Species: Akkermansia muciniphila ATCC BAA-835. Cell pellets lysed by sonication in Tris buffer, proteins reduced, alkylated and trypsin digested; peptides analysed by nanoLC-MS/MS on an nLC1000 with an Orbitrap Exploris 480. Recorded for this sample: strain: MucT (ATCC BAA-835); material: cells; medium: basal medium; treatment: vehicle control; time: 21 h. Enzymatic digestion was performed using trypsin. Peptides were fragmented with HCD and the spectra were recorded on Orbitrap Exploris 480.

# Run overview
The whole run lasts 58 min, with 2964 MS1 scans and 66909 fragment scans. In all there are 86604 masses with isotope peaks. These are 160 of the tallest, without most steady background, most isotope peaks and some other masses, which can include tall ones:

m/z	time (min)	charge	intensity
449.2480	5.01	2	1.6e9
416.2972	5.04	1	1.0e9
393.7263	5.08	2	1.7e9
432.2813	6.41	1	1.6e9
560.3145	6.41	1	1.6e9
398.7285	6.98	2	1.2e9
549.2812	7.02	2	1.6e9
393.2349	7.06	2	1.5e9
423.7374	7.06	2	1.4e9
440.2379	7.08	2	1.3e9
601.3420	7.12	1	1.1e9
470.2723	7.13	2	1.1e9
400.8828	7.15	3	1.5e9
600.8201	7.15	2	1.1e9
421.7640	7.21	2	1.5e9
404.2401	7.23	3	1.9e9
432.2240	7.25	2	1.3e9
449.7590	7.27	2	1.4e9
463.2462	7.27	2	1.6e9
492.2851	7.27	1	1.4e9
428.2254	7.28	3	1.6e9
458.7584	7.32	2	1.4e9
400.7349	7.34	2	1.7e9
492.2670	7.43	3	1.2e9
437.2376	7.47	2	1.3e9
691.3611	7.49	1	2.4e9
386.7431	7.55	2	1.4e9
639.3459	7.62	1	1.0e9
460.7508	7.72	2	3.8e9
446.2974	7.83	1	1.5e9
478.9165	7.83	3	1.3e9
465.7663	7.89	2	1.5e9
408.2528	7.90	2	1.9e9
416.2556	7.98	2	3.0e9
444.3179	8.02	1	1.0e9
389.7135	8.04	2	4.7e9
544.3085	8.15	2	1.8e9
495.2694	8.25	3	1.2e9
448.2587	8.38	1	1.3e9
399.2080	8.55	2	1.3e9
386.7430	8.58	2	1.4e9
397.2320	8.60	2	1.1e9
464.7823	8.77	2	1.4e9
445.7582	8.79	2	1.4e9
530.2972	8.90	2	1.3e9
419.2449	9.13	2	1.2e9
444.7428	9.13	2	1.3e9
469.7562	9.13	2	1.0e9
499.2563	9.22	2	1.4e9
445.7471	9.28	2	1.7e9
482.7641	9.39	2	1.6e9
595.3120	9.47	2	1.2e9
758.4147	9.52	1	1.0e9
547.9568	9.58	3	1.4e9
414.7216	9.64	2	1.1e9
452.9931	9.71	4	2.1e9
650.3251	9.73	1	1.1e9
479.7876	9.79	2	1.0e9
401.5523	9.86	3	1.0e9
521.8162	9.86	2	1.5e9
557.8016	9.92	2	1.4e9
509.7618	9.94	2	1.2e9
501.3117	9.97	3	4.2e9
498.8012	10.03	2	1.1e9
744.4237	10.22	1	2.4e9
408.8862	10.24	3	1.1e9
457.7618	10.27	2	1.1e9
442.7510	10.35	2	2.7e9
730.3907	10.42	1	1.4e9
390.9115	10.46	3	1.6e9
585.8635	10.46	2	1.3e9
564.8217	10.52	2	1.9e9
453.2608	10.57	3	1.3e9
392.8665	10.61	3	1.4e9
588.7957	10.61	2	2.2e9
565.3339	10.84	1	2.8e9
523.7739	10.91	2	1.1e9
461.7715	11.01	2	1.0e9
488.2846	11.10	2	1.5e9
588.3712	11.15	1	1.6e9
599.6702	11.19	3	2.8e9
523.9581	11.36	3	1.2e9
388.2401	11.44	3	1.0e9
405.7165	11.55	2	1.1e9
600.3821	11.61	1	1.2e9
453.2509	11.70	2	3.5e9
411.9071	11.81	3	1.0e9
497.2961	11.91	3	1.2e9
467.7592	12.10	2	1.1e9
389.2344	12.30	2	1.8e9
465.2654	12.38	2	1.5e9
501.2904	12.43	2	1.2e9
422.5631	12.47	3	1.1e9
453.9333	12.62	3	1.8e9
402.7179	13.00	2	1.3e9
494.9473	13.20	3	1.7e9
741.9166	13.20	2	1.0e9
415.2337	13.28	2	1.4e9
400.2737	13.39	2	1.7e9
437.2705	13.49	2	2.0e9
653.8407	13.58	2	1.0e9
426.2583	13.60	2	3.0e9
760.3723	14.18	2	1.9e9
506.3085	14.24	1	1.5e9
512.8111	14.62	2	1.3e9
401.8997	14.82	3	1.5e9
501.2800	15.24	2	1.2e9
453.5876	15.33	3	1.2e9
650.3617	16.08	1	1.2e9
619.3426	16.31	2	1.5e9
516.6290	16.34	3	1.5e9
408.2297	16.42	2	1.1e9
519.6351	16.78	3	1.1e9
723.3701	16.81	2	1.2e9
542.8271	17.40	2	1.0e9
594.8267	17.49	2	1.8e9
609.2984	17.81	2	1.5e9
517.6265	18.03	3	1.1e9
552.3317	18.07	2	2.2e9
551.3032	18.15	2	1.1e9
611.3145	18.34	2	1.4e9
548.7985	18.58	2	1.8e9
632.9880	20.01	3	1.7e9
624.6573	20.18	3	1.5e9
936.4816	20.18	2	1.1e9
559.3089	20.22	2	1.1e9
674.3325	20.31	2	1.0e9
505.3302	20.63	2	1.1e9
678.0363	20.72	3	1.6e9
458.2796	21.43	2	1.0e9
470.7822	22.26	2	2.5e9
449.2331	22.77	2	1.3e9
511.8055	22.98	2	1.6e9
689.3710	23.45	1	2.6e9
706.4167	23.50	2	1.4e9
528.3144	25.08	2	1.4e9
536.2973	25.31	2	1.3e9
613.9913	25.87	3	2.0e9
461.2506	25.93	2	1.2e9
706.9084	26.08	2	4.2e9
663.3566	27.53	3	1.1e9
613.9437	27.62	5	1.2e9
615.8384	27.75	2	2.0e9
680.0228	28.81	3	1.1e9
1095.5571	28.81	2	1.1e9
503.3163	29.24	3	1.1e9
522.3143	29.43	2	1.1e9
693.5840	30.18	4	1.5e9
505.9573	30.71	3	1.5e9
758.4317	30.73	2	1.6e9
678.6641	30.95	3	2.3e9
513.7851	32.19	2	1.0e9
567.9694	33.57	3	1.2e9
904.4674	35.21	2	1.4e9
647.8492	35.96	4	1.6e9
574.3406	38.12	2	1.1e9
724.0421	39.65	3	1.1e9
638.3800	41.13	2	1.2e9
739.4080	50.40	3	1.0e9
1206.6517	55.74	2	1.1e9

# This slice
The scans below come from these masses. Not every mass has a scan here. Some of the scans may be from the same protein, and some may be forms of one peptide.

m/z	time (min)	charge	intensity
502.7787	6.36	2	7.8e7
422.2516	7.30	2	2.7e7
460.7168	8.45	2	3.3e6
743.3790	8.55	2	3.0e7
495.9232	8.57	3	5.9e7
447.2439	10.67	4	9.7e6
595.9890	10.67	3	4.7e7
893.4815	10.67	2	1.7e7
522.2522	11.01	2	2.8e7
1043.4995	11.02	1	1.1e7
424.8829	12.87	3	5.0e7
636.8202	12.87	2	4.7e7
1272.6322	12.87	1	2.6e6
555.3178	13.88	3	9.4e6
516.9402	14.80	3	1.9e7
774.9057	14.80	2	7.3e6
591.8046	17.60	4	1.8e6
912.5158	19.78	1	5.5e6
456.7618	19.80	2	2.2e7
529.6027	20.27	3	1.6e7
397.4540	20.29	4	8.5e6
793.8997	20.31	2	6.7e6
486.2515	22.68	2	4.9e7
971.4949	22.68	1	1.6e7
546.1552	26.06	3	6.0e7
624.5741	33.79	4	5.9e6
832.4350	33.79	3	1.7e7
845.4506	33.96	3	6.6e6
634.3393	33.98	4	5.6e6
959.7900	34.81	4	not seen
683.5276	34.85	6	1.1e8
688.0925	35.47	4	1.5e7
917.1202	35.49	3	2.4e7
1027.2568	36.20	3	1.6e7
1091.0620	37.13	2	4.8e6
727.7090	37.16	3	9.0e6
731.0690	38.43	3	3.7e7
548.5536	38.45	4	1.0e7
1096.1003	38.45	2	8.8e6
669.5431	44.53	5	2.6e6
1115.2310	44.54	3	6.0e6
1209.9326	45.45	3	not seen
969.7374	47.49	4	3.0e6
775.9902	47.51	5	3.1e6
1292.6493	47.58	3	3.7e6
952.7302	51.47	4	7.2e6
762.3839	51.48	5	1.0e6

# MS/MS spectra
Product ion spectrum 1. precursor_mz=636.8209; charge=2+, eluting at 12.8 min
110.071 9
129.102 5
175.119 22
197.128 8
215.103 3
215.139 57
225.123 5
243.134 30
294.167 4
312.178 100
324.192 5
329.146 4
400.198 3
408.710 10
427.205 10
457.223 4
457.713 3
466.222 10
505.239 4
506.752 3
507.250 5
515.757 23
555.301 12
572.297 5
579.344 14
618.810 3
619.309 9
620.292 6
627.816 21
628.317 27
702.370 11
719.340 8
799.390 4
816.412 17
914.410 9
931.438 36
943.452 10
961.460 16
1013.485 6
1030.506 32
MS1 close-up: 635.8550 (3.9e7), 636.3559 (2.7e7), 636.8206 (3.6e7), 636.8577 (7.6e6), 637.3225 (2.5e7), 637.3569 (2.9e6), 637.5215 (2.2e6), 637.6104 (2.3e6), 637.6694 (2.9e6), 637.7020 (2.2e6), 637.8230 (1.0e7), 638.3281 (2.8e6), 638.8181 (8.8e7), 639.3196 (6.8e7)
Ranking:
- EIVDNFKDHR | near certain
Fragment assignments: 110.071 is imm(H), 175.119 is y1, 215.103 is internal-VD, 215.139 is a2, 225.123 is b2-H2O, 243.134 is b2, 294.167 is y2-H2O, 312.178 is y2, 324.192 is b3-H2O, 329.146 is internal-VDN, 400.198 is y6-NH3++, 408.710 is y6++, 427.205 is y3, 457.713 is y7-NH3++, 466.222 is y7++, 505.239 is internal-DNFK, 506.752 is y8-H2O++, 515.757 is y8++, 555.301 is y4, 572.297 is y9++, 627.816 is prec-H2O++, 628.317 is prec-H2O++ isotope, 702.370 is y5, 799.390 is y6-NH3, 816.412 is y6, 914.410 is y7-NH3, 931.438 is y7, 943.452 is b8-H2O, 961.460 is b8, 1013.485 is y8-NH3, 1030.506 is y8

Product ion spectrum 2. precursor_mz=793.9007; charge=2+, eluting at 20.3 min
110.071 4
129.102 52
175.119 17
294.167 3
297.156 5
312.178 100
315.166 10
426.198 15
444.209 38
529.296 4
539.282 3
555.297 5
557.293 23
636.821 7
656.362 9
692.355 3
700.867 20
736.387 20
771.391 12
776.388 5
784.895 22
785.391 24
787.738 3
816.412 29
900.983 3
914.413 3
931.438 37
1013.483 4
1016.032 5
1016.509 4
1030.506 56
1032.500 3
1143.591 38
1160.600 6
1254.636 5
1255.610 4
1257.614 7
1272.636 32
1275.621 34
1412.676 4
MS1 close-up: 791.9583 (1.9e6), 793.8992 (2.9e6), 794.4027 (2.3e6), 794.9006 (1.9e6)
Against scan 1, this peptide measures about 314.16 Da heavier. Shared peaks include scan 1's y1, y2, y4, y6, y7 and y8. Shifted by that mass: that scan's b2 to 557.293 (b5 here), b8 to 1275.621 (b11 here).
Ranking:
- DAKEIVDNFKDHR | near certain
Fragment assignments: 110.071 is imm(H), 175.119 is y1, 294.167 is y2-H2O, 297.156 is b3-H2O, 312.178 is y2, 315.166 is b3, 426.198 is b4-H2O, 444.209 is b4, 529.296 is a5, 539.282 is b5-H2O, 555.297 is y4, 557.293 is b5, 636.821 is y10++, 656.362 is b6, 692.355 is y11-NH3++, 700.867 is y11++, 736.387 is y12++, 771.391 is b7, 784.895 is prec-H2O++, 785.391 is prec-NH3++, 816.412 is y6, 914.413 is y7-NH3, 931.438 is y7, 1013.483 is y8-NH3, 1030.506 is y8, 1032.500 is b9, 1143.591 is y9, 1160.600 is b10, 1255.610 is y10-NH3, 1257.614 is b11-H2O, 1272.636 is y10, 1275.621 is b11, 1412.676 is b12

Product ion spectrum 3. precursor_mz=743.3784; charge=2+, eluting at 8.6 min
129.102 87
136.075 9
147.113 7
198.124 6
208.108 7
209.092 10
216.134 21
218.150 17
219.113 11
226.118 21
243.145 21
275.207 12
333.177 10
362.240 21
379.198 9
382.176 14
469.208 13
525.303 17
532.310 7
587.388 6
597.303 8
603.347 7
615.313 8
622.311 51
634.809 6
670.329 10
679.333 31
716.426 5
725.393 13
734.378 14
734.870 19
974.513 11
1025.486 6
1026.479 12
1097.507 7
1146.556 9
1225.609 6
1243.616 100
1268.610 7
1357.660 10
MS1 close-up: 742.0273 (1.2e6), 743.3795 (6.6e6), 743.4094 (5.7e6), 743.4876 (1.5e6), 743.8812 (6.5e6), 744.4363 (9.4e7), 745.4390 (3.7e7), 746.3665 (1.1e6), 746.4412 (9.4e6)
Ranking:
- KNPGDEELAAKDAK | near certain
Fragment assignments: 129.102 is y1-H2O, 147.113 is y1, 218.150 is y2, 226.118 is b2-NH3, 243.145 is b2, 333.177 is y3, 532.310 is y5, 603.347 is y6, 622.311 is y12++, 634.809 is b12++, 670.329 is b13++, 679.333 is y13++, 716.426 is y7, 734.378 is prec-H2O++, 734.870 is prec-NH3++, 974.513 is y9, 1025.486 is b10, 1146.556 is y11, 1225.609 is y12-H2O, 1243.616 is y12, 1268.610 is b12, 1357.660 is y13

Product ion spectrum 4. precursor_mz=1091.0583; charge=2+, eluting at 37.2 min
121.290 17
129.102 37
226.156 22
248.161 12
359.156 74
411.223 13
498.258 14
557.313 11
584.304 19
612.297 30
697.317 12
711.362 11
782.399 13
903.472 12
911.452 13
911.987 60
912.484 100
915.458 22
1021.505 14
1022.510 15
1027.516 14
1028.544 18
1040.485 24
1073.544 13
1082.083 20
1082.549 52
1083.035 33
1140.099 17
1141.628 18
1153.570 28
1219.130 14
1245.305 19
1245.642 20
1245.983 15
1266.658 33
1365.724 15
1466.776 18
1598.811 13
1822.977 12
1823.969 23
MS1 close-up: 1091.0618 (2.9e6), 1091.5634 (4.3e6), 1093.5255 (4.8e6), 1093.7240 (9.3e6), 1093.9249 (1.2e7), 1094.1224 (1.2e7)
Ranking:
- KDDPKMTVLLEEAVNSYTK | near certain
Fragment assignments: 129.102 is y1-H2O, 226.156 is internal-PK, 248.161 is y2, 359.156 is b3, 411.223 is y3, 498.258 is y4, 557.313 is internal-PKMTV, 584.304 is b5, 612.297 is y5, 711.362 is y6, 782.399 is y7, 903.472 is y16-NH3++, 911.452 is y8, 911.987 is y16++, 912.484 is y16++ isotope, 915.458 is b8, 1028.544 is b9, 1040.485 is y9, 1082.549 is prec-NH3++, 1141.628 is b10, 1153.570 is y10, 1266.658 is y11, 1365.724 is y12, 1466.776 is y13, 1822.977 is y16, 1823.969 is y16 isotope

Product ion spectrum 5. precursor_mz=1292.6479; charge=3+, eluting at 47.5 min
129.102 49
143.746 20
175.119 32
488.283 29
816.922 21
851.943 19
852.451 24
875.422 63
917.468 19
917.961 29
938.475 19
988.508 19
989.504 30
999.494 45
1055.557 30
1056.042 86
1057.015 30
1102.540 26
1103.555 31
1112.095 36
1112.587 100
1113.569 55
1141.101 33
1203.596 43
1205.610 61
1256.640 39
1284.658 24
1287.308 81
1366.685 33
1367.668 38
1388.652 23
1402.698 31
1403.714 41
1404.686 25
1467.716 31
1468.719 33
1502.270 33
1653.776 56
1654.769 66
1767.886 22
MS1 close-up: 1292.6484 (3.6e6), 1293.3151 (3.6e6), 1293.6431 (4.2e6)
Ranking:
- FVKEYRDSTYLKTAMYLLGETYTNLGNTDEAIR | very likely
Fragment assignments: 175.119 is y1, 488.283 is y4, 851.943 is b14++, 852.451 is b14++ isotope, 875.422 is y8, 917.468 is b15++, 938.475 is b7, 988.508 is y9, 1055.557 is b17++, 1102.540 is y10, 1103.555 is b18-NH3++, 1112.095 is b18++, 1203.596 is y11, 1366.685 is y12, 1402.698 is b11, 1467.716 is y13, 1468.719 is y13 isotope, 1653.776 is y15, 1654.769 is y15 isotope

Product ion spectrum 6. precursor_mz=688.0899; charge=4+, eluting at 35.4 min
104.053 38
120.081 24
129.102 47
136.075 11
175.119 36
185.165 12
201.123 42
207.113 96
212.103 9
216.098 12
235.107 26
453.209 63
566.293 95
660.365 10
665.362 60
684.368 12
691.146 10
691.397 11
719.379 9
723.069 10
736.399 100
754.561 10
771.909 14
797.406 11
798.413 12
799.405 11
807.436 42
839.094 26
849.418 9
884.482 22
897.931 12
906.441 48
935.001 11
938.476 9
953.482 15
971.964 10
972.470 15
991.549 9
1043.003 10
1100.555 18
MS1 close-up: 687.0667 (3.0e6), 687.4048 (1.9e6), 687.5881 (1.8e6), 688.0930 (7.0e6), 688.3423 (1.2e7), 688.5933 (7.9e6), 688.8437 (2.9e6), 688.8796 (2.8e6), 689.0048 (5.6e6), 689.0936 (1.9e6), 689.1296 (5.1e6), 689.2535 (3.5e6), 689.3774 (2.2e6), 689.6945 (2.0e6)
Ranking:
- SFTNYIARFPDKGEANMAAVLYDR | very likely
Fragment assignments: 104.053 is imm(M), 120.081 is imm(F), 136.075 is imm(Y), 175.119 is y1, 207.113 is a2, 216.098 is internal-TN, 235.107 is b2, 453.209 is y3, 566.293 is y4, 665.362 is y5, 719.379 is y6-NH3, 736.399 is y6, 807.436 is y7, 849.418 is b15++, 897.931 is b16-NH3++, 906.441 is b16++, 938.476 is y8, 953.482 is b8, 971.964 is b17++, 972.470 is b17++ isotope, 1043.003 is b19++, 1100.555 is b9

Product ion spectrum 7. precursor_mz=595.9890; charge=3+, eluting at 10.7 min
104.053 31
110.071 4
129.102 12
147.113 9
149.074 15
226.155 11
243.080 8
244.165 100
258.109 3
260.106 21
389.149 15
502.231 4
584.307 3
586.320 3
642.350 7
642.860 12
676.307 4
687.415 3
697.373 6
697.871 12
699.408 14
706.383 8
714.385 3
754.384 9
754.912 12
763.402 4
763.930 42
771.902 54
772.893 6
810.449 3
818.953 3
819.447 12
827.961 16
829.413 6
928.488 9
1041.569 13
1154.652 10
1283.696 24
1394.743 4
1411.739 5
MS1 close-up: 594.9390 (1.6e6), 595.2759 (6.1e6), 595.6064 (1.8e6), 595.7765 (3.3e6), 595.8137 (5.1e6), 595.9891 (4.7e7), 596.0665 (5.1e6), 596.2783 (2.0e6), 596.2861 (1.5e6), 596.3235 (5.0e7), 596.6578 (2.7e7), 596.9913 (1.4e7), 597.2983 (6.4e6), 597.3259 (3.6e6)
Ranking:
- MQEIIVREGKKDDPK | near certain
Fragment assignments: 104.053 is imm(M), 129.102 is y1-H2O, 147.113 is y1, 226.155 is y2-H2O, 243.080 is b2-NH3, 244.165 is y2, 258.109 is internal-QE, 260.106 is b2, 389.149 is b3, 502.231 is b4, 584.307 is y5-H2O, 586.320 is y10++, 642.860 is y11++, 699.408 is y12++, 714.385 is b6, 763.930 is y13++, 771.902 is b13++, 818.953 is y14-H2O++, 819.447 is y14-NH3++, 827.961 is y14++

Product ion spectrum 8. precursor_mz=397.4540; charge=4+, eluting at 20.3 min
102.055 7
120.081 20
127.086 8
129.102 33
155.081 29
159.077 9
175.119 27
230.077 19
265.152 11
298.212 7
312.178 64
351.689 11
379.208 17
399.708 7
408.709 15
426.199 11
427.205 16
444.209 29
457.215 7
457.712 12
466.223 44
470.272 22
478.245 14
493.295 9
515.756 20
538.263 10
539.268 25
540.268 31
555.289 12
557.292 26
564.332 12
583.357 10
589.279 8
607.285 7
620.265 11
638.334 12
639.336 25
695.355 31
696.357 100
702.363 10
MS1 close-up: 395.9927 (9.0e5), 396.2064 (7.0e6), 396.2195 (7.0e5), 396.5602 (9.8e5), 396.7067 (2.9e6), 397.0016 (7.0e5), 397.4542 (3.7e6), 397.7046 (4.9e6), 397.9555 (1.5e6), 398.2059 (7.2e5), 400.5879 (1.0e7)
Same neutral mass as scan 2, at another charge and at about the same time. Shared peaks include scan 2's b4, b5, y1 and y2.
Ranking:
- DAKEIVDNFKDHR | near certain
Fragment assignments: 102.055 is imm(E), 120.081 is imm(F), 159.077 is a2, 175.119 is y1, 230.077 is internal-DN, 312.178 is y2, 351.689 is y5++, 399.708 is y6-H2O++, 408.709 is y6++, 426.199 is b4-H2O, 427.205 is y3, 444.209 is b4, 457.215 is y7-H2O++, 457.712 is y7-NH3++, 466.223 is y7++, 515.756 is y8++, 540.268 is b5-NH3, 557.292 is b5, 639.336 is b6-NH3, 702.363 is y5

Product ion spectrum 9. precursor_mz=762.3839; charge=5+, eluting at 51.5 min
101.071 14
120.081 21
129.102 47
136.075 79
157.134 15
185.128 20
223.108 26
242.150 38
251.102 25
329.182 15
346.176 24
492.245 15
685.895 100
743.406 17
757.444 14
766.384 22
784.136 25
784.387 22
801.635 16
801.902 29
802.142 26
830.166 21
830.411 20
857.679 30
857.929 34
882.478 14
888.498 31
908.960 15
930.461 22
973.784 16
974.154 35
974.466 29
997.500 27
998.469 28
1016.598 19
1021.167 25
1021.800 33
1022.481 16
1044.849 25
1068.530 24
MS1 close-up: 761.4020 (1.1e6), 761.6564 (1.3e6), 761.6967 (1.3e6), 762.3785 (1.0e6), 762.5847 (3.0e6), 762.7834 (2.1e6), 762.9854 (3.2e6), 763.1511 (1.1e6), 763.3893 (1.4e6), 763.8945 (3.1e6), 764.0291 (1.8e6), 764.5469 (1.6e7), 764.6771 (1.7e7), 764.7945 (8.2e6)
Ranking:
- YSLQLAAAAMDFFKDDKEMFDPASVKMQEIIVR | very likely
Fragment assignments: 101.071 is imm(Q), 120.081 is imm(F), 136.075 is imm(Y), 157.134 is internal-LA-CO, 185.128 is internal-LA, 223.108 is a2, 242.150 is internal-LQ, 251.102 is b2, 329.182 is internal-SLQ, 346.176 is b3-H2O, 492.245 is b4, 685.895 is y12++, 743.406 is y13++, 757.444 is y6, 882.478 is y15++, 888.498 is y7, 974.154 is b26+++, 997.500 is y25+++, 1016.598 is y8, 1021.167 is y26+++, 1044.849 is y27+++, 1068.530 is y18++

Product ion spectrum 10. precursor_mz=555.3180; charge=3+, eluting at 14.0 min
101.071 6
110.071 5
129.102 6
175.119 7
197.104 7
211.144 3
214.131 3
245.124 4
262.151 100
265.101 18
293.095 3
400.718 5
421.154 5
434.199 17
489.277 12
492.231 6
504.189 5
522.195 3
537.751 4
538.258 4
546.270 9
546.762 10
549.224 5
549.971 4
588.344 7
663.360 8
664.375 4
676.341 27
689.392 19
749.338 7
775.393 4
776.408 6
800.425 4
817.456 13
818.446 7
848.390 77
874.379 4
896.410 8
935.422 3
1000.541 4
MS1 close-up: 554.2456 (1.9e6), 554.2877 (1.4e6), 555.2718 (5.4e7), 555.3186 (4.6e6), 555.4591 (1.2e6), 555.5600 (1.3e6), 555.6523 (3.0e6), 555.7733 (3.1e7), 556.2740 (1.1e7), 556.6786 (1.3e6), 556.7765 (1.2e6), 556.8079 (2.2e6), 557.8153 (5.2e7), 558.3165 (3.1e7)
Ranking:
- KPLPVEPKEAVETAR | very likely
Fragment assignments: 175.119 is y1, 663.360 is y12++, 775.393 is y7, 1000.541 is y9
Probably mixed in: GRFSIDGDSR [z=2] - 214.131 is b2, 262.151 is y2, 434.199 is y4, 549.224 is y5, 676.341 is b6, 749.338 is y7, 848.390 is b8, 896.410 is y8, 935.422 is b9

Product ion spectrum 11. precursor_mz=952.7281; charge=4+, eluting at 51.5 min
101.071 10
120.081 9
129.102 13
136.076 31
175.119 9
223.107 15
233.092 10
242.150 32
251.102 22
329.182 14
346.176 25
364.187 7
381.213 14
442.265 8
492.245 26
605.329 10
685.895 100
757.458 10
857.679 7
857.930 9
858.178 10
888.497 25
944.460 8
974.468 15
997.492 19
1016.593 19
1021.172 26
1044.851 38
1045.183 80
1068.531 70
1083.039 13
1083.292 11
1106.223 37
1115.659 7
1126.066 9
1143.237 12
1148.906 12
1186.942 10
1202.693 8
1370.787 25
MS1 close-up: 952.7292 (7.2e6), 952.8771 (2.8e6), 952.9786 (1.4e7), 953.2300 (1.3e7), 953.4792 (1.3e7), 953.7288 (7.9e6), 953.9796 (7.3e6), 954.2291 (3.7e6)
The same neutral mass as scan 9, in a different charge state and at about the same time. Recurring here: that scan's b4, y6, y7, y8, y12++, y25+++, y26+++ and y27+++.
Ranking:
- YSLQLAAAAMDFFKDDKEMFDPASVKMQEIIVR | near certain
Fragment assignments: 101.071 is imm(Q), 120.081 is imm(F), 136.076 is imm(Y), 175.119 is y1, 223.107 is a2, 233.092 is b2-H2O, 242.150 is internal-LQ, 251.102 is b2, 329.182 is internal-SLQ, 346.176 is b3-H2O, 364.187 is b3, 442.265 is internal-SLQL, 492.245 is b4, 605.329 is b5, 685.895 is y12++, 757.458 is y6, 888.497 is y7, 997.492 is y25+++, 1016.593 is y8, 1021.172 is y26+++, 1044.851 is y27+++, 1045.183 is y27+++ isotope, 1106.223 is y29+++, 1115.659 is y9, 1126.066 is y19++, 1148.906 is y30+++, 1202.693 is y10, 1370.787 is y12

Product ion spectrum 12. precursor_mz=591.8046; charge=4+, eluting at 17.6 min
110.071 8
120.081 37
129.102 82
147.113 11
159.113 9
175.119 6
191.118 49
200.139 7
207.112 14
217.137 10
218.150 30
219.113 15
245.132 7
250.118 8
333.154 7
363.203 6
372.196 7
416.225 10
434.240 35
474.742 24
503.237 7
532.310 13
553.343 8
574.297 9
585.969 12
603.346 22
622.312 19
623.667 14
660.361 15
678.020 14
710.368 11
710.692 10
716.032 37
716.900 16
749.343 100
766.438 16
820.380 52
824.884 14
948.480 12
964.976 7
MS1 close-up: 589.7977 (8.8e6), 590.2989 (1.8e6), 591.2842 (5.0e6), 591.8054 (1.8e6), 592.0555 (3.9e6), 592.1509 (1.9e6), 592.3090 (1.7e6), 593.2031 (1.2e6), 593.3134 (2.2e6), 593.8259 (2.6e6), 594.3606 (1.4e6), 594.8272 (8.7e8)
Against scan 3, this peptide measures about 878.45 Da heavier. Shared peaks include that scan's y1, y2, y5, y6 and y12++.
Ranking:
- AFNYLNRKNPGDEELAAKDAK | near certain
Fragment assignments: 120.081 is imm(F), 129.102 is y1-H2O, 147.113 is y1, 191.118 is a2, 200.139 is y2-H2O, 218.150 is y2, 219.113 is b2, 333.154 is b3, 532.310 is y5, 585.969 is y16+++, 603.346 is y6, 622.312 is y12++, 623.667 is y17+++, 678.020 is b18+++, 716.032 is y19+++, 824.884 is b14++
Probably mixed in: SFKAPTMMNR [z=2] - 175.119 is y1, 363.203 is b3, 434.240 is b4, 749.343 is y6, 820.380 is y7, 948.480 is y8

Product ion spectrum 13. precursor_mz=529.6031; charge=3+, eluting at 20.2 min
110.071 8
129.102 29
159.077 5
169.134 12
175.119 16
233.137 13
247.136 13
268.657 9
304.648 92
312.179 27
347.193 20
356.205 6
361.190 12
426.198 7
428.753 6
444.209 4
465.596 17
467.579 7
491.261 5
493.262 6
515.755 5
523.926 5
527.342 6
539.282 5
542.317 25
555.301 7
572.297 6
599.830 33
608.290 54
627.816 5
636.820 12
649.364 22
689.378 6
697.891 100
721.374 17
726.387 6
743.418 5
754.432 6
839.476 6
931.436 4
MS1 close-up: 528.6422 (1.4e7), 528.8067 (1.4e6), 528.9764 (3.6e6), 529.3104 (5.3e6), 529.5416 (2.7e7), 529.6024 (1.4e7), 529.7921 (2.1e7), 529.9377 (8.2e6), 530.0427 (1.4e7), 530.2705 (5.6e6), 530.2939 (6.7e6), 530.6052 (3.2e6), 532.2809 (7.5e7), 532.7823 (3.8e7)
Same neutral mass as scan 8, in a different charge state and at about the same time. Recurring here: scan 8's b4, y1, y2 and y8++.
Ranking:
- DAKEIVDNFKDHR | near certain
Fragment assignments: 110.071 is imm(H), 159.077 is a2, 175.119 is y1, 312.179 is y2, 426.198 is b4-H2O, 444.209 is b4, 467.579 is y11+++, 491.261 is y12+++, 515.755 is y8++, 523.926 is prec-NH3+++, 539.282 is b5-H2O, 555.301 is y4, 572.297 is y9++, 627.816 is y10-H2O++, 636.820 is y10++, 931.436 is y7
Probably mixed in: RQAHDIPVDNIISEPVRR [z=4] - 356.205 is b3, 493.262 is b4, 527.342 is y4, 608.290 is b5, 721.374 is b6, 743.418 is y6

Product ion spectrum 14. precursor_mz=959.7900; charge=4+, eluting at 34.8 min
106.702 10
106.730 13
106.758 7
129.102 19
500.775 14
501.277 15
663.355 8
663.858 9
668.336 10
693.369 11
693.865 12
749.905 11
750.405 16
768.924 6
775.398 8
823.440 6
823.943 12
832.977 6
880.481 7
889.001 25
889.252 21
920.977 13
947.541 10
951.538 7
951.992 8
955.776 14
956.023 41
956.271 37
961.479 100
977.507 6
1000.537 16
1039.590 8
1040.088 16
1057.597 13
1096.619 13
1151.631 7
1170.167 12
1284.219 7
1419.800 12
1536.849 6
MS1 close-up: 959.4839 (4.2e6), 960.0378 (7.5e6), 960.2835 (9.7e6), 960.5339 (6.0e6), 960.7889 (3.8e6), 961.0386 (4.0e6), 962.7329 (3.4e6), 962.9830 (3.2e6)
Against scan 10, this peptide measures about 2172.20 Da heavier. Shared peaks include scan 10's y7, y9 and y12++.
Ranking:
- LGDKRPAAEAVYNLFINATKKPLPVEPKEAVETAR | toss-up
Fragment assignments: 500.775 is y9++, 501.277 is y9++ isotope, 663.355 is y12++, 663.858 is y12++ isotope, 693.369 is b13++, 693.865 is b13++ isotope, 749.905 is b14++, 750.405 is b14++ isotope, 775.398 is y7, 823.440 is b15++, 823.943 is b15++ isotope, 1000.537 is y9, 1039.590 is y19++, 1040.088 is y19++ isotope

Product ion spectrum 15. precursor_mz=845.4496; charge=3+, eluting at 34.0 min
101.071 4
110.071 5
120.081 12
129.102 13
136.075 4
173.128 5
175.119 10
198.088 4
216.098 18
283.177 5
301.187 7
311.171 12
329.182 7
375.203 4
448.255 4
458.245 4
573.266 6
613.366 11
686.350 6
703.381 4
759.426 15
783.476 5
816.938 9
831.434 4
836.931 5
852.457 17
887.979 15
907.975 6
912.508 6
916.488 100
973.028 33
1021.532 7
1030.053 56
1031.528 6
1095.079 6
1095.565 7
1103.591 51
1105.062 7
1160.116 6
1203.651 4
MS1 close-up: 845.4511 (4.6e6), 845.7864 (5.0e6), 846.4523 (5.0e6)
Ranking:
- GASLFNLGAADASRYKEAVPVLER | near certain
Fragment assignments: 101.071 is a2, 120.081 is imm(F), 136.075 is imm(Y), 175.119 is y1, 198.088 is b3-H2O, 216.098 is b3, 301.187 is a4, 311.171 is b4-H2O, 329.182 is b4, 375.203 is internal-LFN, 458.245 is b5-H2O, 573.266 is b6-NH3, 613.366 is y5, 686.350 is b7-NH3, 703.381 is b7, 759.426 is y13++, 783.476 is y7, 816.938 is y14++, 831.434 is b9, 852.457 is y15++, 887.979 is y16++, 907.975 is y17-NH3++, 912.508 is y8, 916.488 is y17++, 973.028 is y18++, 1021.532 is y19-NH3++, 1030.053 is y19++, 1095.079 is y20-NH3++, 1103.591 is y20++, 1160.116 is y21++

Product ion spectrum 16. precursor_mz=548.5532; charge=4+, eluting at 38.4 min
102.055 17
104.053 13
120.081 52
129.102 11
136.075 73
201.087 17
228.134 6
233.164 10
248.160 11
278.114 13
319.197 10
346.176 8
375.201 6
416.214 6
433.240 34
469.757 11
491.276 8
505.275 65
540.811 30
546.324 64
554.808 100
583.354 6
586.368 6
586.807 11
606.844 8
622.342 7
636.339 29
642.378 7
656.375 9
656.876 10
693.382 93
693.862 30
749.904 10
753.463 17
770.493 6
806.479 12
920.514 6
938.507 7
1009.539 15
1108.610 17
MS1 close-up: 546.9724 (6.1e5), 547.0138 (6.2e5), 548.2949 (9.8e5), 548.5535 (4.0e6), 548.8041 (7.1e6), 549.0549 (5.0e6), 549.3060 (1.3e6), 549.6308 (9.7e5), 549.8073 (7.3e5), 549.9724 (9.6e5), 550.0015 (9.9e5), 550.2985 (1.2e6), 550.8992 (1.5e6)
Ranking:
- LGDKRPAAEAVYNLFINATK | near certain
Fragment assignments: 102.055 is imm(E), 120.081 is imm(F), 129.102 is y1-H2O, 136.075 is imm(Y), 201.087 is internal-AE, 228.134 is internal-NL, 248.160 is y2, 278.114 is internal-YN, 319.197 is y3, 375.201 is internal-NLF, 416.214 is y4-NH3, 433.240 is y4, 469.757 is b9++, 505.275 is b10++, 546.324 is y5, 554.808 is b11++, 636.339 is b12++, 749.904 is b14++, 806.479 is y7, 920.514 is y8, 938.507 is b9, 1009.539 is b10, 1108.610 is b11

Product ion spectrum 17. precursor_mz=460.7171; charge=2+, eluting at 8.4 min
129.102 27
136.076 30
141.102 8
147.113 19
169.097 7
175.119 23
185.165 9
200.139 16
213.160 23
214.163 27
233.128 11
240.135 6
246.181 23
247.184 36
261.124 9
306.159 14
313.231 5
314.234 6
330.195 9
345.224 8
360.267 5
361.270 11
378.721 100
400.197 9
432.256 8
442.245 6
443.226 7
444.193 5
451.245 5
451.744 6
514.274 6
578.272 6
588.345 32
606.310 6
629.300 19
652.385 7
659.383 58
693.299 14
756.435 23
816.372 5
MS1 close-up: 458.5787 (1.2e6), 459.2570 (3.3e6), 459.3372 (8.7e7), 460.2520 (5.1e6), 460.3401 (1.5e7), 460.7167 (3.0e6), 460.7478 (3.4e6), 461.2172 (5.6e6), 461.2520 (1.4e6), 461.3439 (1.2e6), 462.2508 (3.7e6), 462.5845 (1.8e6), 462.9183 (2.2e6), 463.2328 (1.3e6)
Ranking:
- NLDANAM(+15.99)R | very likely
Fragment assignments: 175.119 is y1, 200.139 is a2, 514.274 is y5-CH4SO, 578.272 is y5, 629.300 is y6-CH4SO, 693.299 is y6
Probably mixed in: YPAGVKER [z=2] - 261.124 is b2, 432.256 is y3, 588.345 is y5, 659.383 is y6, 756.435 is y7

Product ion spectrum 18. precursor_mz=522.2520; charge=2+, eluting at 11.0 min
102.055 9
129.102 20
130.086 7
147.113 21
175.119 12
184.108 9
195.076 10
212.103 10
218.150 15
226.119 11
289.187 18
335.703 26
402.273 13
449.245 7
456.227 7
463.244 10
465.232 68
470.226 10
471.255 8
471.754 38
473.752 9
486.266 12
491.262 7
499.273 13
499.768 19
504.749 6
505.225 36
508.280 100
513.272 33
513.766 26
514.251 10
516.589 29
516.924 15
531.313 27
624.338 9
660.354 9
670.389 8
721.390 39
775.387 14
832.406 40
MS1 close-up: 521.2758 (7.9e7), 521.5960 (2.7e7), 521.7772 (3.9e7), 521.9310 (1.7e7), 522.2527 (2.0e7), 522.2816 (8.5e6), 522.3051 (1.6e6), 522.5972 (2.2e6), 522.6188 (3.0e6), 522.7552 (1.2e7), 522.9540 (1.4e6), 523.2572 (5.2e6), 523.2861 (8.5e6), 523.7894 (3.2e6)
Ranking:
- NPGDEELAAK | near certain
Fragment assignments: 102.055 is imm(E), 129.102 is y1-H2O, 130.086 is y1-NH3, 147.113 is y1, 184.108 is a2, 195.076 is b2-NH3, 212.103 is b2, 218.150 is y2, 289.187 is y3, 402.273 is y4, 456.227 is y9-H2O++, 465.232 is y9++, 531.313 is y5, 660.354 is y6, 775.387 is y7, 832.406 is y8

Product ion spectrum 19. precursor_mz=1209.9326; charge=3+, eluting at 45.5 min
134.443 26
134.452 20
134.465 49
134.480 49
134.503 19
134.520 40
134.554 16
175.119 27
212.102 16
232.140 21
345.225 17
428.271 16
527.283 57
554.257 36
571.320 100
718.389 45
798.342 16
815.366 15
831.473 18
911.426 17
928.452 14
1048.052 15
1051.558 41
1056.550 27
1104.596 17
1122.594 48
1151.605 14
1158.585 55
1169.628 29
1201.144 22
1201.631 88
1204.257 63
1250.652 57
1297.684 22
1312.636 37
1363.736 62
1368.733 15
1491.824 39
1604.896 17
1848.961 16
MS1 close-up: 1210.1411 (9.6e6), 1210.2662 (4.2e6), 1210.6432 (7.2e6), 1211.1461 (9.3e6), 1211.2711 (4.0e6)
Ranking:
- SFTNYIARFPDKGEANMAAVLYDRAFNYLNR | toss-up
Fragment assignments: 175.119 is y1, 527.283 is y8++, 1158.585 is y20++, 1204.257 is prec-NH3+++, 1312.636 is b11
Probably mixed in: PNINDNFLKLQAGYLFPEIGR [z=2] - 212.102 is b2, 232.140 is y2, 345.225 is y3, 554.257 is b5, 571.320 is y5, 718.389 is y6, 815.366 is b7, 831.473 is y7, 928.452 is b8, 1051.558 is y9, 1056.550 is b9, 1122.594 is y10, 1169.628 is b10, 1250.652 is y11, 1297.684 is b11, 1363.736 is y12, 1368.733 is b12, 1491.824 is y13, 1848.961 is b16

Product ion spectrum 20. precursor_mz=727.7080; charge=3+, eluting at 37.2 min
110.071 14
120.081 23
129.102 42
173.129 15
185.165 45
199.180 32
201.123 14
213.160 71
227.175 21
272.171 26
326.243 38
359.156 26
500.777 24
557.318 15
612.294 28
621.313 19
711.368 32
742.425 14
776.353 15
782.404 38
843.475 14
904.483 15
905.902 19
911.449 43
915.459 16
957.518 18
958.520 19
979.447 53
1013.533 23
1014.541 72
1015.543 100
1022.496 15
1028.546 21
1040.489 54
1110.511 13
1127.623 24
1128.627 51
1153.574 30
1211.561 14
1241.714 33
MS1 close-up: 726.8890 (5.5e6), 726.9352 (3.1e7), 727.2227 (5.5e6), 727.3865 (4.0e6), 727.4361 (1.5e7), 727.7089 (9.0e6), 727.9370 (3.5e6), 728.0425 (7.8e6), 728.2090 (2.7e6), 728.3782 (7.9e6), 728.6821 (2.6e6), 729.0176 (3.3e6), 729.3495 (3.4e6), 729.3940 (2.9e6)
Same neutral mass as scan 4, in a different charge state and at about the same time. Recurring here: scan 4's b8, b9, y5, y6, y7, y8, y9 and y10.
Ranking:
- KDDPKMTVLLEEAVNSYTK | very likely
Fragment assignments: 129.102 is y1-H2O, 326.243 is internal-VLL, 359.156 is b3, 612.294 is y5, 711.368 is y6, 782.404 is y7, 911.449 is y8, 915.459 is b8, 1028.546 is b9, 1040.489 is y9, 1153.574 is y10

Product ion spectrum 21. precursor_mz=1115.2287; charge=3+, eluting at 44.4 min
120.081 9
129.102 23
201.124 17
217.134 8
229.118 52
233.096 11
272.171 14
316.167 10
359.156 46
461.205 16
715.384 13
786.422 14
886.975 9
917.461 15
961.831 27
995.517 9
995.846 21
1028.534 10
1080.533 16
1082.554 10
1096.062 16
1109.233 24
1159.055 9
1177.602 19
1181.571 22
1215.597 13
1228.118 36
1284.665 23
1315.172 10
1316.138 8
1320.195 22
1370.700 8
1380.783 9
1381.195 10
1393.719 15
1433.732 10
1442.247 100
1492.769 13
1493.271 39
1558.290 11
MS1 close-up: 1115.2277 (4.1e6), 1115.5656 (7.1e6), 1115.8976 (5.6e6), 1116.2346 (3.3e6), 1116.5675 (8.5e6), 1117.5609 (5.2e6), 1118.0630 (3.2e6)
Relative to scan 4, this peptide measures about 1162.56 Da heavier. Recurring here: that scan's b3 and b9. Shifted by that mass, divided by the ion's charge: scan 4's y16++ to 1493.271 (y27++ here).
Ranking:
- KDDPKMTVLLEEAVNSYTKTYMAGNQALGR | toss-up
- VEMTPFALTYSMSLPDRDKPLLNELSGYR | long shot
Another sequence also explains some of the peaks.
Fragment assignments under the best match: 359.156 is b3, 715.384 is y7, 786.422 is y8, 917.461 is y9, 995.846 is y27+++, 1028.534 is b9, 1080.533 is y10, 1109.233 is prec-H2O+++, 1181.571 is y11, 1493.271 is y27++

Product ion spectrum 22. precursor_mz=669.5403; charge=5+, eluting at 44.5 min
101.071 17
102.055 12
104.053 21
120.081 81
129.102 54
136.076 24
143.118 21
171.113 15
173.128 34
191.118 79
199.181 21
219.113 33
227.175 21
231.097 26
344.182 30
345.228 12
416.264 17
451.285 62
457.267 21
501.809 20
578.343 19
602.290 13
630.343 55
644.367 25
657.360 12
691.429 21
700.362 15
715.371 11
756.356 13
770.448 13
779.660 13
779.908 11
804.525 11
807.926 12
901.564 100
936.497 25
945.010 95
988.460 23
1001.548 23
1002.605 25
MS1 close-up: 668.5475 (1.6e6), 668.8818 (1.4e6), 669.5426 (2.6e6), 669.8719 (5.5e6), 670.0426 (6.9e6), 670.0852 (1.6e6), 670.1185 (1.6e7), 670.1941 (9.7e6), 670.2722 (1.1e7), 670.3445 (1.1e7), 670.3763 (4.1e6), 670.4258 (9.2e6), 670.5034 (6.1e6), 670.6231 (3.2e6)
Ranking:
- KDDPKMTVLLEEAVNSYTKTYMAGNQALGR | toss-up
Fragment assignments: 101.071 is imm(Q), 102.055 is imm(E), 104.053 is imm(M), 136.076 is imm(Y), 345.228 is y3, 416.264 is y4, 700.362 is b12++, 715.371 is y7
Probably mixed in: AFTELLLPFKDNPGMTPLLQFKR [z=4] - 219.113 is b2, 578.343 is y4, 691.429 is y5, 901.564 is y7, 1002.605 is y8

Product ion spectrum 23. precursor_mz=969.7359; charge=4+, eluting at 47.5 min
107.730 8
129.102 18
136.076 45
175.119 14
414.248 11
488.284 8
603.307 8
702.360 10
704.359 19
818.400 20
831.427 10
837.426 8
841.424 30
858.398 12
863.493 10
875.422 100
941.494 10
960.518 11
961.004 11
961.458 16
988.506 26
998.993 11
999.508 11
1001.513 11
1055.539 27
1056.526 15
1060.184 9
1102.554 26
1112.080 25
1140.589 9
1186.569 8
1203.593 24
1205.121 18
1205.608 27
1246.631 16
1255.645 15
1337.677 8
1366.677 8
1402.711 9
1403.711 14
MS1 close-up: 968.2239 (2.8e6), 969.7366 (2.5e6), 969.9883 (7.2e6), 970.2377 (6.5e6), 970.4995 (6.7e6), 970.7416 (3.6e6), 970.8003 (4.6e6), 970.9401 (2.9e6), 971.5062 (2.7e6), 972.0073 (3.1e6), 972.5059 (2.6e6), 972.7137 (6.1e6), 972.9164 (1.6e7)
Same neutral mass as scan 5, at another charge and at about the same time. The peaks in common include scan 5's b18++, y1, y4, y8, y9, y10, y11 and y12.
Ranking:
- FVKEYRDSTYLKTAMYLLGETYTNLGNTDEAIR | near certain
Fragment assignments: 136.076 is imm(Y), 175.119 is y1, 488.284 is y4, 603.307 is y5, 704.359 is y6, 818.400 is y7, 837.426 is b21+++, 858.398 is y8-NH3, 875.422 is y8, 988.506 is y9, 998.993 is b16++, 1055.539 is b17++, 1102.554 is y10, 1112.080 is b18++, 1140.589 is b19++, 1186.569 is y11-NH3, 1203.593 is y11, 1205.121 is b20++, 1246.631 is b21-H2O++, 1255.645 is b21++, 1366.677 is y12, 1402.711 is b11, 1403.711 is b11 isotope

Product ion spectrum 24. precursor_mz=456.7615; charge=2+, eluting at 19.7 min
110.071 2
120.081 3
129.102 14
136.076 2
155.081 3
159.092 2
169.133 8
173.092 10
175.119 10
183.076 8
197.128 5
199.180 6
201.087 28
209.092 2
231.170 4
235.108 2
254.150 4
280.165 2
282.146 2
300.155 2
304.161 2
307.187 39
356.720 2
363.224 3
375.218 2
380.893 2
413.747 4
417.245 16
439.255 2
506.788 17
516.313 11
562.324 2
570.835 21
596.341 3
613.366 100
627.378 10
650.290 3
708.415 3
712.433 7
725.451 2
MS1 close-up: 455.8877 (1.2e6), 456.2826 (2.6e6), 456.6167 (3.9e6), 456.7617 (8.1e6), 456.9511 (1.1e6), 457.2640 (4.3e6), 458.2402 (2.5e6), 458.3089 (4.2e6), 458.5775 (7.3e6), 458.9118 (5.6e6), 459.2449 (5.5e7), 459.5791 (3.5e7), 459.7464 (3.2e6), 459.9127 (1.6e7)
Ranking:
- EAVPVLER | near certain
Fragment assignments: 169.133 is internal-VP-CO, 173.092 is a2, 175.119 is y1, 183.076 is b2-H2O, 197.128 is internal-VP, 201.087 is b2, 282.146 is b3-H2O, 300.155 is b3, 304.161 is y2, 307.187 is y5++, 356.720 is y6++, 417.245 is y3, 439.255 is internal-PVLE, 516.313 is y4, 596.341 is y5-NH3, 613.366 is y5, 712.433 is y6

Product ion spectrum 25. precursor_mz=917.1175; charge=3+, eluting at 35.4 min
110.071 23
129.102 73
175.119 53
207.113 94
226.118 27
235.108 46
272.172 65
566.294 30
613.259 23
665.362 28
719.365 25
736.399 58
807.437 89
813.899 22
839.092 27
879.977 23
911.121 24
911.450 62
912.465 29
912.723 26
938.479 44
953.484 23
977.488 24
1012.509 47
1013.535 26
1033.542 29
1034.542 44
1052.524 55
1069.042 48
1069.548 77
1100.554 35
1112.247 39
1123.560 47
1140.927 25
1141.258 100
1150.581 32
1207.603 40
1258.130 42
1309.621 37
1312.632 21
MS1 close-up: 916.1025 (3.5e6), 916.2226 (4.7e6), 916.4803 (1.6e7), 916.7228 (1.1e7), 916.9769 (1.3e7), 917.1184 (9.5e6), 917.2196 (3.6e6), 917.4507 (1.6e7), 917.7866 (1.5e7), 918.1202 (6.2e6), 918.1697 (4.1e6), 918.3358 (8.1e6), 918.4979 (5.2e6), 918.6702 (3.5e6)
Same neutral mass as scan 6, in a different charge state and at about the same time. Shared peaks include scan 6's b8, b9, y1, y4, y5, y6, y7 and y8.
Ranking:
- SFTNYIARFPDKGEANMAAVLYDR | near certain
Fragment assignments: 175.119 is y1, 207.113 is a2, 235.108 is b2, 566.294 is y4, 613.259 is b5, 665.362 is y5, 719.365 is y13++, 736.399 is y6, 807.437 is y7, 813.899 is b14++, 911.121 is prec-H2O+++, 911.450 is prec-NH3+++, 938.479 is y8, 953.484 is b8, 1012.509 is y18++, 1052.524 is y9, 1069.042 is y19++, 1069.548 is y19++ isotope, 1100.554 is b9, 1123.560 is y10, 1150.581 is y20++, 1207.603 is y21++, 1258.130 is y22++, 1309.621 is y12, 1312.632 is b11

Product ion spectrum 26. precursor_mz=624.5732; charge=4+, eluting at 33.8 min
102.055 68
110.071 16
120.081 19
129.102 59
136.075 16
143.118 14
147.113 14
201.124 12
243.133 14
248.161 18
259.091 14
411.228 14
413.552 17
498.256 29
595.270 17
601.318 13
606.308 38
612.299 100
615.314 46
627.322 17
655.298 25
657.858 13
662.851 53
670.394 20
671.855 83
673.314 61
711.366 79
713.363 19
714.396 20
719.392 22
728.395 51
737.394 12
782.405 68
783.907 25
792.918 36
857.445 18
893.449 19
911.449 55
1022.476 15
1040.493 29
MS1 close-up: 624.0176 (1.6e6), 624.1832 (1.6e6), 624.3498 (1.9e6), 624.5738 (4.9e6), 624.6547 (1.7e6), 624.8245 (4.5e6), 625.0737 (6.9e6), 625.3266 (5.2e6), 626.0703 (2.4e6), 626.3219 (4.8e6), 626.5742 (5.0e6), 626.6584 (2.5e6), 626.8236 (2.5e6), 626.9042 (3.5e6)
Relative to scan 20, the neutral mass is about 314.16 Da heavier. Shared peaks include that scan's y5, y6, y7, y8 and y9. Shifted by that mass: scan 20's b3 to 673.314 (b6 here).
Ranking:
- EGKKDDPKMTVLLEEAVNSYTK | near certain
Fragment assignments: 102.055 is a1, 129.102 is y1-H2O, 136.075 is imm(Y), 147.113 is y1, 201.124 is internal-TV, 243.133 is internal-LE, 248.161 is y2, 259.091 is internal-EE, 411.228 is y3, 498.256 is y4, 595.270 is y5-NH3, 606.308 is b11-H2O++, 612.299 is y5, 615.314 is b11++, 655.298 is b6-H2O, 662.851 is b12-H2O++, 670.394 is internal-PKMTVL, 671.855 is b12++, 673.314 is b6, 711.366 is y6, 719.392 is b13-H2O++, 728.395 is b13++, 782.405 is y7, 783.907 is b14-H2O++, 792.918 is b14++, 857.445 is b15++, 911.449 is y8, 1022.476 is y9-H2O, 1040.493 is y9

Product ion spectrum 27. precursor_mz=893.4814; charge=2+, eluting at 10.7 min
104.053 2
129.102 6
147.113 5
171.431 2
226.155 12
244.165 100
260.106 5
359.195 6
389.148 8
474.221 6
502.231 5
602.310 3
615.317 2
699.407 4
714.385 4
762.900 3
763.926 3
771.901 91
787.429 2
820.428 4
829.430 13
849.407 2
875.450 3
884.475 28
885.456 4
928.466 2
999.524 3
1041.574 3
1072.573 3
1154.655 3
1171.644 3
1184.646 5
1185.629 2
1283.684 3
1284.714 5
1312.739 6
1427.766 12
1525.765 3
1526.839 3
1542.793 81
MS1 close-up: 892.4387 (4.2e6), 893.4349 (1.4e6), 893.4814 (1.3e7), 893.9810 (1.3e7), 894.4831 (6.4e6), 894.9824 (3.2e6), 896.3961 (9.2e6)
The same neutral mass as scan 7, at another charge and at about the same time. Recurring here: that scan's b3, b4, b6, b13++, y1, y2, y12++ and y13++.
Ranking:
- MQEIIVREGKKDDPK | near certain
Fragment assignments: 104.053 is imm(M), 129.102 is y1-H2O, 147.113 is y1, 226.155 is y2-H2O, 244.165 is y2, 260.106 is b2, 359.195 is y3, 389.148 is b3, 474.221 is y4, 502.231 is b4, 602.310 is y5, 615.317 is b5, 699.407 is y12++, 714.385 is b6, 762.900 is b13-H2O++, 763.926 is y13++, 771.901 is b13++, 787.429 is y7, 820.428 is b14++, 884.475 is prec-H2O++, 999.524 is b8, 1072.573 is y9, 1171.644 is y10, 1184.646 is b10, 1284.714 is y11, 1312.739 is b11, 1427.766 is b12, 1525.765 is b13-NH3, 1526.839 is y13, 1542.793 is b13

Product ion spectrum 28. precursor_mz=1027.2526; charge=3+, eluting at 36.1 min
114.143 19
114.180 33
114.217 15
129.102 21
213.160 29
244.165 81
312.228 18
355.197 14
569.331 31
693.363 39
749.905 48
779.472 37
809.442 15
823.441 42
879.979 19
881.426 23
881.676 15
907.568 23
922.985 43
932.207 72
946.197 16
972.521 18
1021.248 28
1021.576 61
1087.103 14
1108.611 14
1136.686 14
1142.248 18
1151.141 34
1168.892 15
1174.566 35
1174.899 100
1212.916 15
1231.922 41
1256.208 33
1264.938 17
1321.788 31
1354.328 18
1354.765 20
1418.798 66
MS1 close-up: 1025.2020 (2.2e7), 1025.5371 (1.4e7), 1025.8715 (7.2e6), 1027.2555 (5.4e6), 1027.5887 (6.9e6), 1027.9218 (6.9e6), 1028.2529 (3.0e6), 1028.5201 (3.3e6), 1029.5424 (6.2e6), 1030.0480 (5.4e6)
Relative to scan 16, this peptide measures about 888.55 Da heavier. The peaks in common include that scan's b11 and b14++. Moved by the same mass: that scan's y4 to 1321.788 (y12 here).
Ranking:
- LGDKRPAAEAVYNLFINATKKPLPVEPK | very likely
Fragment assignments: 129.102 is y1-H2O, 244.165 is y2, 355.197 is y3-H2O, 569.331 is y5, 693.363 is b13++, 749.905 is b14++, 779.472 is y7, 823.441 is b15++, 879.979 is b16++, 907.568 is y8, 932.207 is y25+++, 972.521 is b18++, 1021.248 is prec-H2O+++, 1021.576 is prec-NH3+++, 1087.103 is b20++, 1108.611 is b11, 1151.141 is b21++, 1256.208 is b23++, 1321.788 is y12, 1418.798 is b26++

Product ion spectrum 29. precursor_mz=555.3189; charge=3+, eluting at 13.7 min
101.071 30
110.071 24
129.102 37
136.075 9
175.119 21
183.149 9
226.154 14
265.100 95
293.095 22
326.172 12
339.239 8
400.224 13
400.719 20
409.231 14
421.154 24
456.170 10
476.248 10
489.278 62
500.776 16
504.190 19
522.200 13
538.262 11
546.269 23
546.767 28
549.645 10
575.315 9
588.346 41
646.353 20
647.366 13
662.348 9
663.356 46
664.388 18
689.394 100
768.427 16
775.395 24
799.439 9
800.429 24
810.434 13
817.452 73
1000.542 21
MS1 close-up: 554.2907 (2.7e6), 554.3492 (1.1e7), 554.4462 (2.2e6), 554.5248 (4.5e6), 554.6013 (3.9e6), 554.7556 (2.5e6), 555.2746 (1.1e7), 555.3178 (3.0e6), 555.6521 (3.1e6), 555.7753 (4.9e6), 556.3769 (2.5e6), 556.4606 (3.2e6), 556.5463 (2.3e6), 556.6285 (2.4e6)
The same precursor as scan 10 and at about the same time. Recurring here: scan 10's y1, y7, y9 and y12++.
Ranking:
- KPLPVEPKEAVETAR | near certain
Fragment assignments: 175.119 is y1, 226.154 is b2, 326.172 is internal-PVE, 339.239 is b3, 476.248 is y4, 500.776 is y9++, 549.645 is prec-NH3+++, 575.315 is y5, 646.353 is y6, 663.356 is y12++, 768.427 is y14++, 775.395 is y7, 1000.542 is y9

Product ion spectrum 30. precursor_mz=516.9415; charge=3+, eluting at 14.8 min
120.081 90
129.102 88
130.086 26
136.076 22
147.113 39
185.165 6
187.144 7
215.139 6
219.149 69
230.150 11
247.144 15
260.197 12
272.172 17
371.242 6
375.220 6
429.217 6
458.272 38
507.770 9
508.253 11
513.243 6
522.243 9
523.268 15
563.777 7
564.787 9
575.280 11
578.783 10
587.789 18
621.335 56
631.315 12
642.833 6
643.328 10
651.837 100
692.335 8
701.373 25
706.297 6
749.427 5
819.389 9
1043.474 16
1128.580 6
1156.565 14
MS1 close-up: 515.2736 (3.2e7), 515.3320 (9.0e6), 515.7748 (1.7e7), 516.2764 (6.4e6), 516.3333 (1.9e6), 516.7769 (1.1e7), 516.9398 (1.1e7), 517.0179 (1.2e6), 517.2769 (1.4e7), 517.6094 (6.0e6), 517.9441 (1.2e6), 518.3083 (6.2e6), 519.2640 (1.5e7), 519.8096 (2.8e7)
Ranking:
- FVKEYRDSTYLK | near certain
Fragment assignments: 120.081 is imm(F), 129.102 is y1-H2O, 130.086 is y1-NH3, 136.076 is imm(Y), 147.113 is y1, 219.149 is a2, 247.144 is b2, 260.197 is y2, 523.268 is y8++, 563.777 is b9++, 578.783 is y9-H2O++, 587.789 is y9++, 642.833 is y10-H2O++, 643.328 is y10-NH3++, 651.837 is y10++, 701.373 is y11++, 1156.565 is y9-H2O

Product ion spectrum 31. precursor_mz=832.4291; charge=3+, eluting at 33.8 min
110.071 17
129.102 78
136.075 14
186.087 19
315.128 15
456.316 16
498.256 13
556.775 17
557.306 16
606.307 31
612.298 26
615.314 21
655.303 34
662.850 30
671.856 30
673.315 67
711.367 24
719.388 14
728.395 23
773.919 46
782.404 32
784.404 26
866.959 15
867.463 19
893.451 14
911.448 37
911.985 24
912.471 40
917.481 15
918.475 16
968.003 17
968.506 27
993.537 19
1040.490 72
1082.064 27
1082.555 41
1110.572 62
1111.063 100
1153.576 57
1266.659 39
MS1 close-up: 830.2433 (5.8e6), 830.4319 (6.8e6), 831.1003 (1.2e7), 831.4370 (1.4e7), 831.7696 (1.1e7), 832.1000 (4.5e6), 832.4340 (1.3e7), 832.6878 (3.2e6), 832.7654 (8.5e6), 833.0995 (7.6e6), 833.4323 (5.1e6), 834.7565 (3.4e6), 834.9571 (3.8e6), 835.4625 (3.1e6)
Same neutral mass as scan 26, in a different charge state and at about the same time. Recurring here: that scan's b12++, b13++, y4, y5, y6, y7, y8 and y9.
Ranking:
- EGKKDDPKMTVLLEEAVNSYTK | very likely
Fragment assignments: 129.102 is y1-H2O, 136.075 is imm(Y), 498.256 is y4, 556.775 is b10-H2O++, 606.307 is b11-H2O++, 612.298 is y5, 615.314 is b11++, 655.303 is b6-H2O, 662.850 is b12-H2O++, 671.856 is b12++, 673.315 is b6, 711.367 is y6, 719.388 is b13-H2O++, 728.395 is b13++, 782.404 is y7, 784.404 is b14-NH3++, 911.448 is y8, 911.985 is y16++, 1040.490 is y9, 1082.555 is y19-NH3++, 1153.576 is y10, 1266.659 is y11

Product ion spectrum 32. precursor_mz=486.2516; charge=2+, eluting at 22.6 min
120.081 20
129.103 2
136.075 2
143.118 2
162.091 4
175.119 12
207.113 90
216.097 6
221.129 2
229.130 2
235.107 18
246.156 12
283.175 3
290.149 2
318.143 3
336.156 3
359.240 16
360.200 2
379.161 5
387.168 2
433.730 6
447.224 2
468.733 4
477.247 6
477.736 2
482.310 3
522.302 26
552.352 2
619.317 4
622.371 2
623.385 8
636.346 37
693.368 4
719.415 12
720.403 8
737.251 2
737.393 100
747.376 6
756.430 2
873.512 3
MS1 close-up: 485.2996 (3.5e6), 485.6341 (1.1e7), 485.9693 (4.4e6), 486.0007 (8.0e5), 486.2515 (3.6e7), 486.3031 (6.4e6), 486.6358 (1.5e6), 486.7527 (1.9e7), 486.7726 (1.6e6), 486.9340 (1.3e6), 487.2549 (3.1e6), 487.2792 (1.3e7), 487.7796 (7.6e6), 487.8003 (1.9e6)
Ranking:
- SFTNYIAR | near certain
Fragment assignments: 120.081 is imm(F), 136.075 is imm(Y), 175.119 is y1, 207.113 is a2, 216.097 is internal-TN, 229.130 is y2-NH3, 235.107 is b2, 246.156 is y2, 318.143 is b3-H2O, 336.156 is b3, 359.240 is y3, 379.161 is internal-TNY, 433.730 is y7-H2O++, 477.247 is prec-H2O++, 477.736 is prec-NH3++, 522.302 is y4, 619.317 is y5-NH3, 636.346 is y5, 737.393 is y6

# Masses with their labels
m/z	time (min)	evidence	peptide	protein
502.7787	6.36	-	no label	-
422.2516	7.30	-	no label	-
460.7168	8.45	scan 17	NLDANAM(+15.99)R	Tetratricopeptide TPR_2 repeat protein (B2UP12)
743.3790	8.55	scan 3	KNPGDEELAAKDAK	Tetratricopeptide TPR_2 repeat protein (B2UP12)
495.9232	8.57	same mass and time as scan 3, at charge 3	KNPGDEELAAKDAK	Tetratricopeptide TPR_2 repeat protein (B2UP12)
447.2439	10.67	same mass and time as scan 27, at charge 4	MQEIIVREGKKDDPK	Tetratricopeptide TPR_2 repeat protein (B2UP12)
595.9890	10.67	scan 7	MQEIIVREGKKDDPK	Tetratricopeptide TPR_2 repeat protein (B2UP12)
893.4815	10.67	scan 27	MQEIIVREGKKDDPK	Tetratricopeptide TPR_2 repeat protein (B2UP12)
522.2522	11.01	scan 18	NPGDEELAAK	Tetratricopeptide TPR_2 repeat protein (B2UP12)
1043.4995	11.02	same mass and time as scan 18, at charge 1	NPGDEELAAK	Tetratricopeptide TPR_2 repeat protein (B2UP12)
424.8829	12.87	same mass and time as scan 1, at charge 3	EIVDNFKDHR	Tetratricopeptide TPR_2 repeat protein (B2UP12)
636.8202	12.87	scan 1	EIVDNFKDHR	Tetratricopeptide TPR_2 repeat protein (B2UP12)
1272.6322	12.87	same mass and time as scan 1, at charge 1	EIVDNFKDHR	Tetratricopeptide TPR_2 repeat protein (B2UP12)
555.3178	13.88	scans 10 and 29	KPLPVEPKEAVETAR	Tetratricopeptide TPR_2 repeat protein (B2UP12)
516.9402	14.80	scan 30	FVKEYRDSTYLK	Tetratricopeptide TPR_2 repeat protein (B2UP12)
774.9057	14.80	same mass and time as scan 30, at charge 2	FVKEYRDSTYLK	Tetratricopeptide TPR_2 repeat protein (B2UP12)
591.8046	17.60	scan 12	AFNYLNRKNPGDEELAAKDAK	Tetratricopeptide TPR_2 repeat protein (B2UP12)
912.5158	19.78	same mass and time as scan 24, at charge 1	EAVPVLER	Tetratricopeptide TPR_2 repeat protein (B2UP12)
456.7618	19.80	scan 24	EAVPVLER	Tetratricopeptide TPR_2 repeat protein (B2UP12)
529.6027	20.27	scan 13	DAKEIVDNFKDHR	Tetratricopeptide TPR_2 repeat protein (B2UP12)
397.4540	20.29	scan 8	DAKEIVDNFKDHR	Tetratricopeptide TPR_2 repeat protein (B2UP12)
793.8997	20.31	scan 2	DAKEIVDNFKDHR	Tetratricopeptide TPR_2 repeat protein (B2UP12)
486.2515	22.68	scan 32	SFTNYIAR	Tetratricopeptide TPR_2 repeat protein (B2UP12)
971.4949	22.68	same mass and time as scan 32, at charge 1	SFTNYIAR	Tetratricopeptide TPR_2 repeat protein (B2UP12)
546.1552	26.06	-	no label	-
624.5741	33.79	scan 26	EGKKDDPKMTVLLEEAVNSYTK	Tetratricopeptide TPR_2 repeat protein (B2UP12)
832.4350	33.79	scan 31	EGKKDDPKMTVLLEEAVNSYTK	Tetratricopeptide TPR_2 repeat protein (B2UP12)
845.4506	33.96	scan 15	GASLFNLGAADASRYKEAVPVLER	Tetratricopeptide TPR_2 repeat protein (B2UP12)
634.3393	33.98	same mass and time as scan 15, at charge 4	GASLFNLGAADASRYKEAVPVLER	Tetratricopeptide TPR_2 repeat protein (B2UP12)
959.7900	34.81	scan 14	LGDKRPAAEAVYNLFINATKKPLPVEPKEAVETAR (uncertain)	Tetratricopeptide TPR_2 repeat protein (B2UP12), if the peptide is right
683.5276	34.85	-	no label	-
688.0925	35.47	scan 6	SFTNYIARFPDKGEANMAAVLYDR	Tetratricopeptide TPR_2 repeat protein (B2UP12)
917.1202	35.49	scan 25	SFTNYIARFPDKGEANMAAVLYDR	Tetratricopeptide TPR_2 repeat protein (B2UP12)
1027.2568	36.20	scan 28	LGDKRPAAEAVYNLFINATKKPLPVEPK	Tetratricopeptide TPR_2 repeat protein (B2UP12)
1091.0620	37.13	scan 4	KDDPKMTVLLEEAVNSYTK	Tetratricopeptide TPR_2 repeat protein (B2UP12)
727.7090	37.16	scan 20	KDDPKMTVLLEEAVNSYTK	Tetratricopeptide TPR_2 repeat protein (B2UP12)
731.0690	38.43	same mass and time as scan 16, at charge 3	LGDKRPAAEAVYNLFINATK	Tetratricopeptide TPR_2 repeat protein (B2UP12)
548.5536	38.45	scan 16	LGDKRPAAEAVYNLFINATK	Tetratricopeptide TPR_2 repeat protein (B2UP12)
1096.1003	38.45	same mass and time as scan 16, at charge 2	LGDKRPAAEAVYNLFINATK	Tetratricopeptide TPR_2 repeat protein (B2UP12)
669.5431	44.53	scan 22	KDDPKMTVLLEEAVNSYTKTYMAGNQALGR (uncertain)	Tetratricopeptide TPR_2 repeat protein (B2UP12), if the peptide is right
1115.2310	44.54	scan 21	KDDPKMTVLLEEAVNSYTKTYMAGNQALGR (uncertain)	Tetratricopeptide TPR_2 repeat protein (B2UP12), if the peptide is right
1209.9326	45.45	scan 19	SFTNYIARFPDKGEANMAAVLYDRAFNYLNR (uncertain)	Tetratricopeptide TPR_2 repeat protein (B2UP12), if the peptide is right
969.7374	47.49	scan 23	FVKEYRDSTYLKTAMYLLGETYTNLGNTDEAIR	Tetratricopeptide TPR_2 repeat protein (B2UP12)
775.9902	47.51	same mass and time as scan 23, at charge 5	FVKEYRDSTYLKTAMYLLGETYTNLGNTDEAIR	Tetratricopeptide TPR_2 repeat protein (B2UP12)
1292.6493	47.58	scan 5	FVKEYRDSTYLKTAMYLLGETYTNLGNTDEAIR	Tetratricopeptide TPR_2 repeat protein (B2UP12)
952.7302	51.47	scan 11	YSLQLAAAAMDFFKDDKEMFDPASVKMQEIIVR	Tetratricopeptide TPR_2 repeat protein (B2UP12)
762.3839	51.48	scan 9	YSLQLAAAAMDFFKDDKEMFDPASVKMQEIIVR	Tetratricopeptide TPR_2 repeat protein (B2UP12)

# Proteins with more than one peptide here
- Scans 1, 2, 3, 4, 5, 6, 7, 8, 9, 10, 11, 12, 13, 15, 16, 17, 18, 20, 23, 24, 25, 26, 27, 28, 29, 30, 31 and 32: 19 peptides of Tetratricopeptide TPR_2 repeat protein (Amuc_0544, B2UP12). These scans cover residues 461-572, 609-643, 668-722 and 734-741 of its 1077 residues. Scans 14, 19, 21 and 22 may belong here too.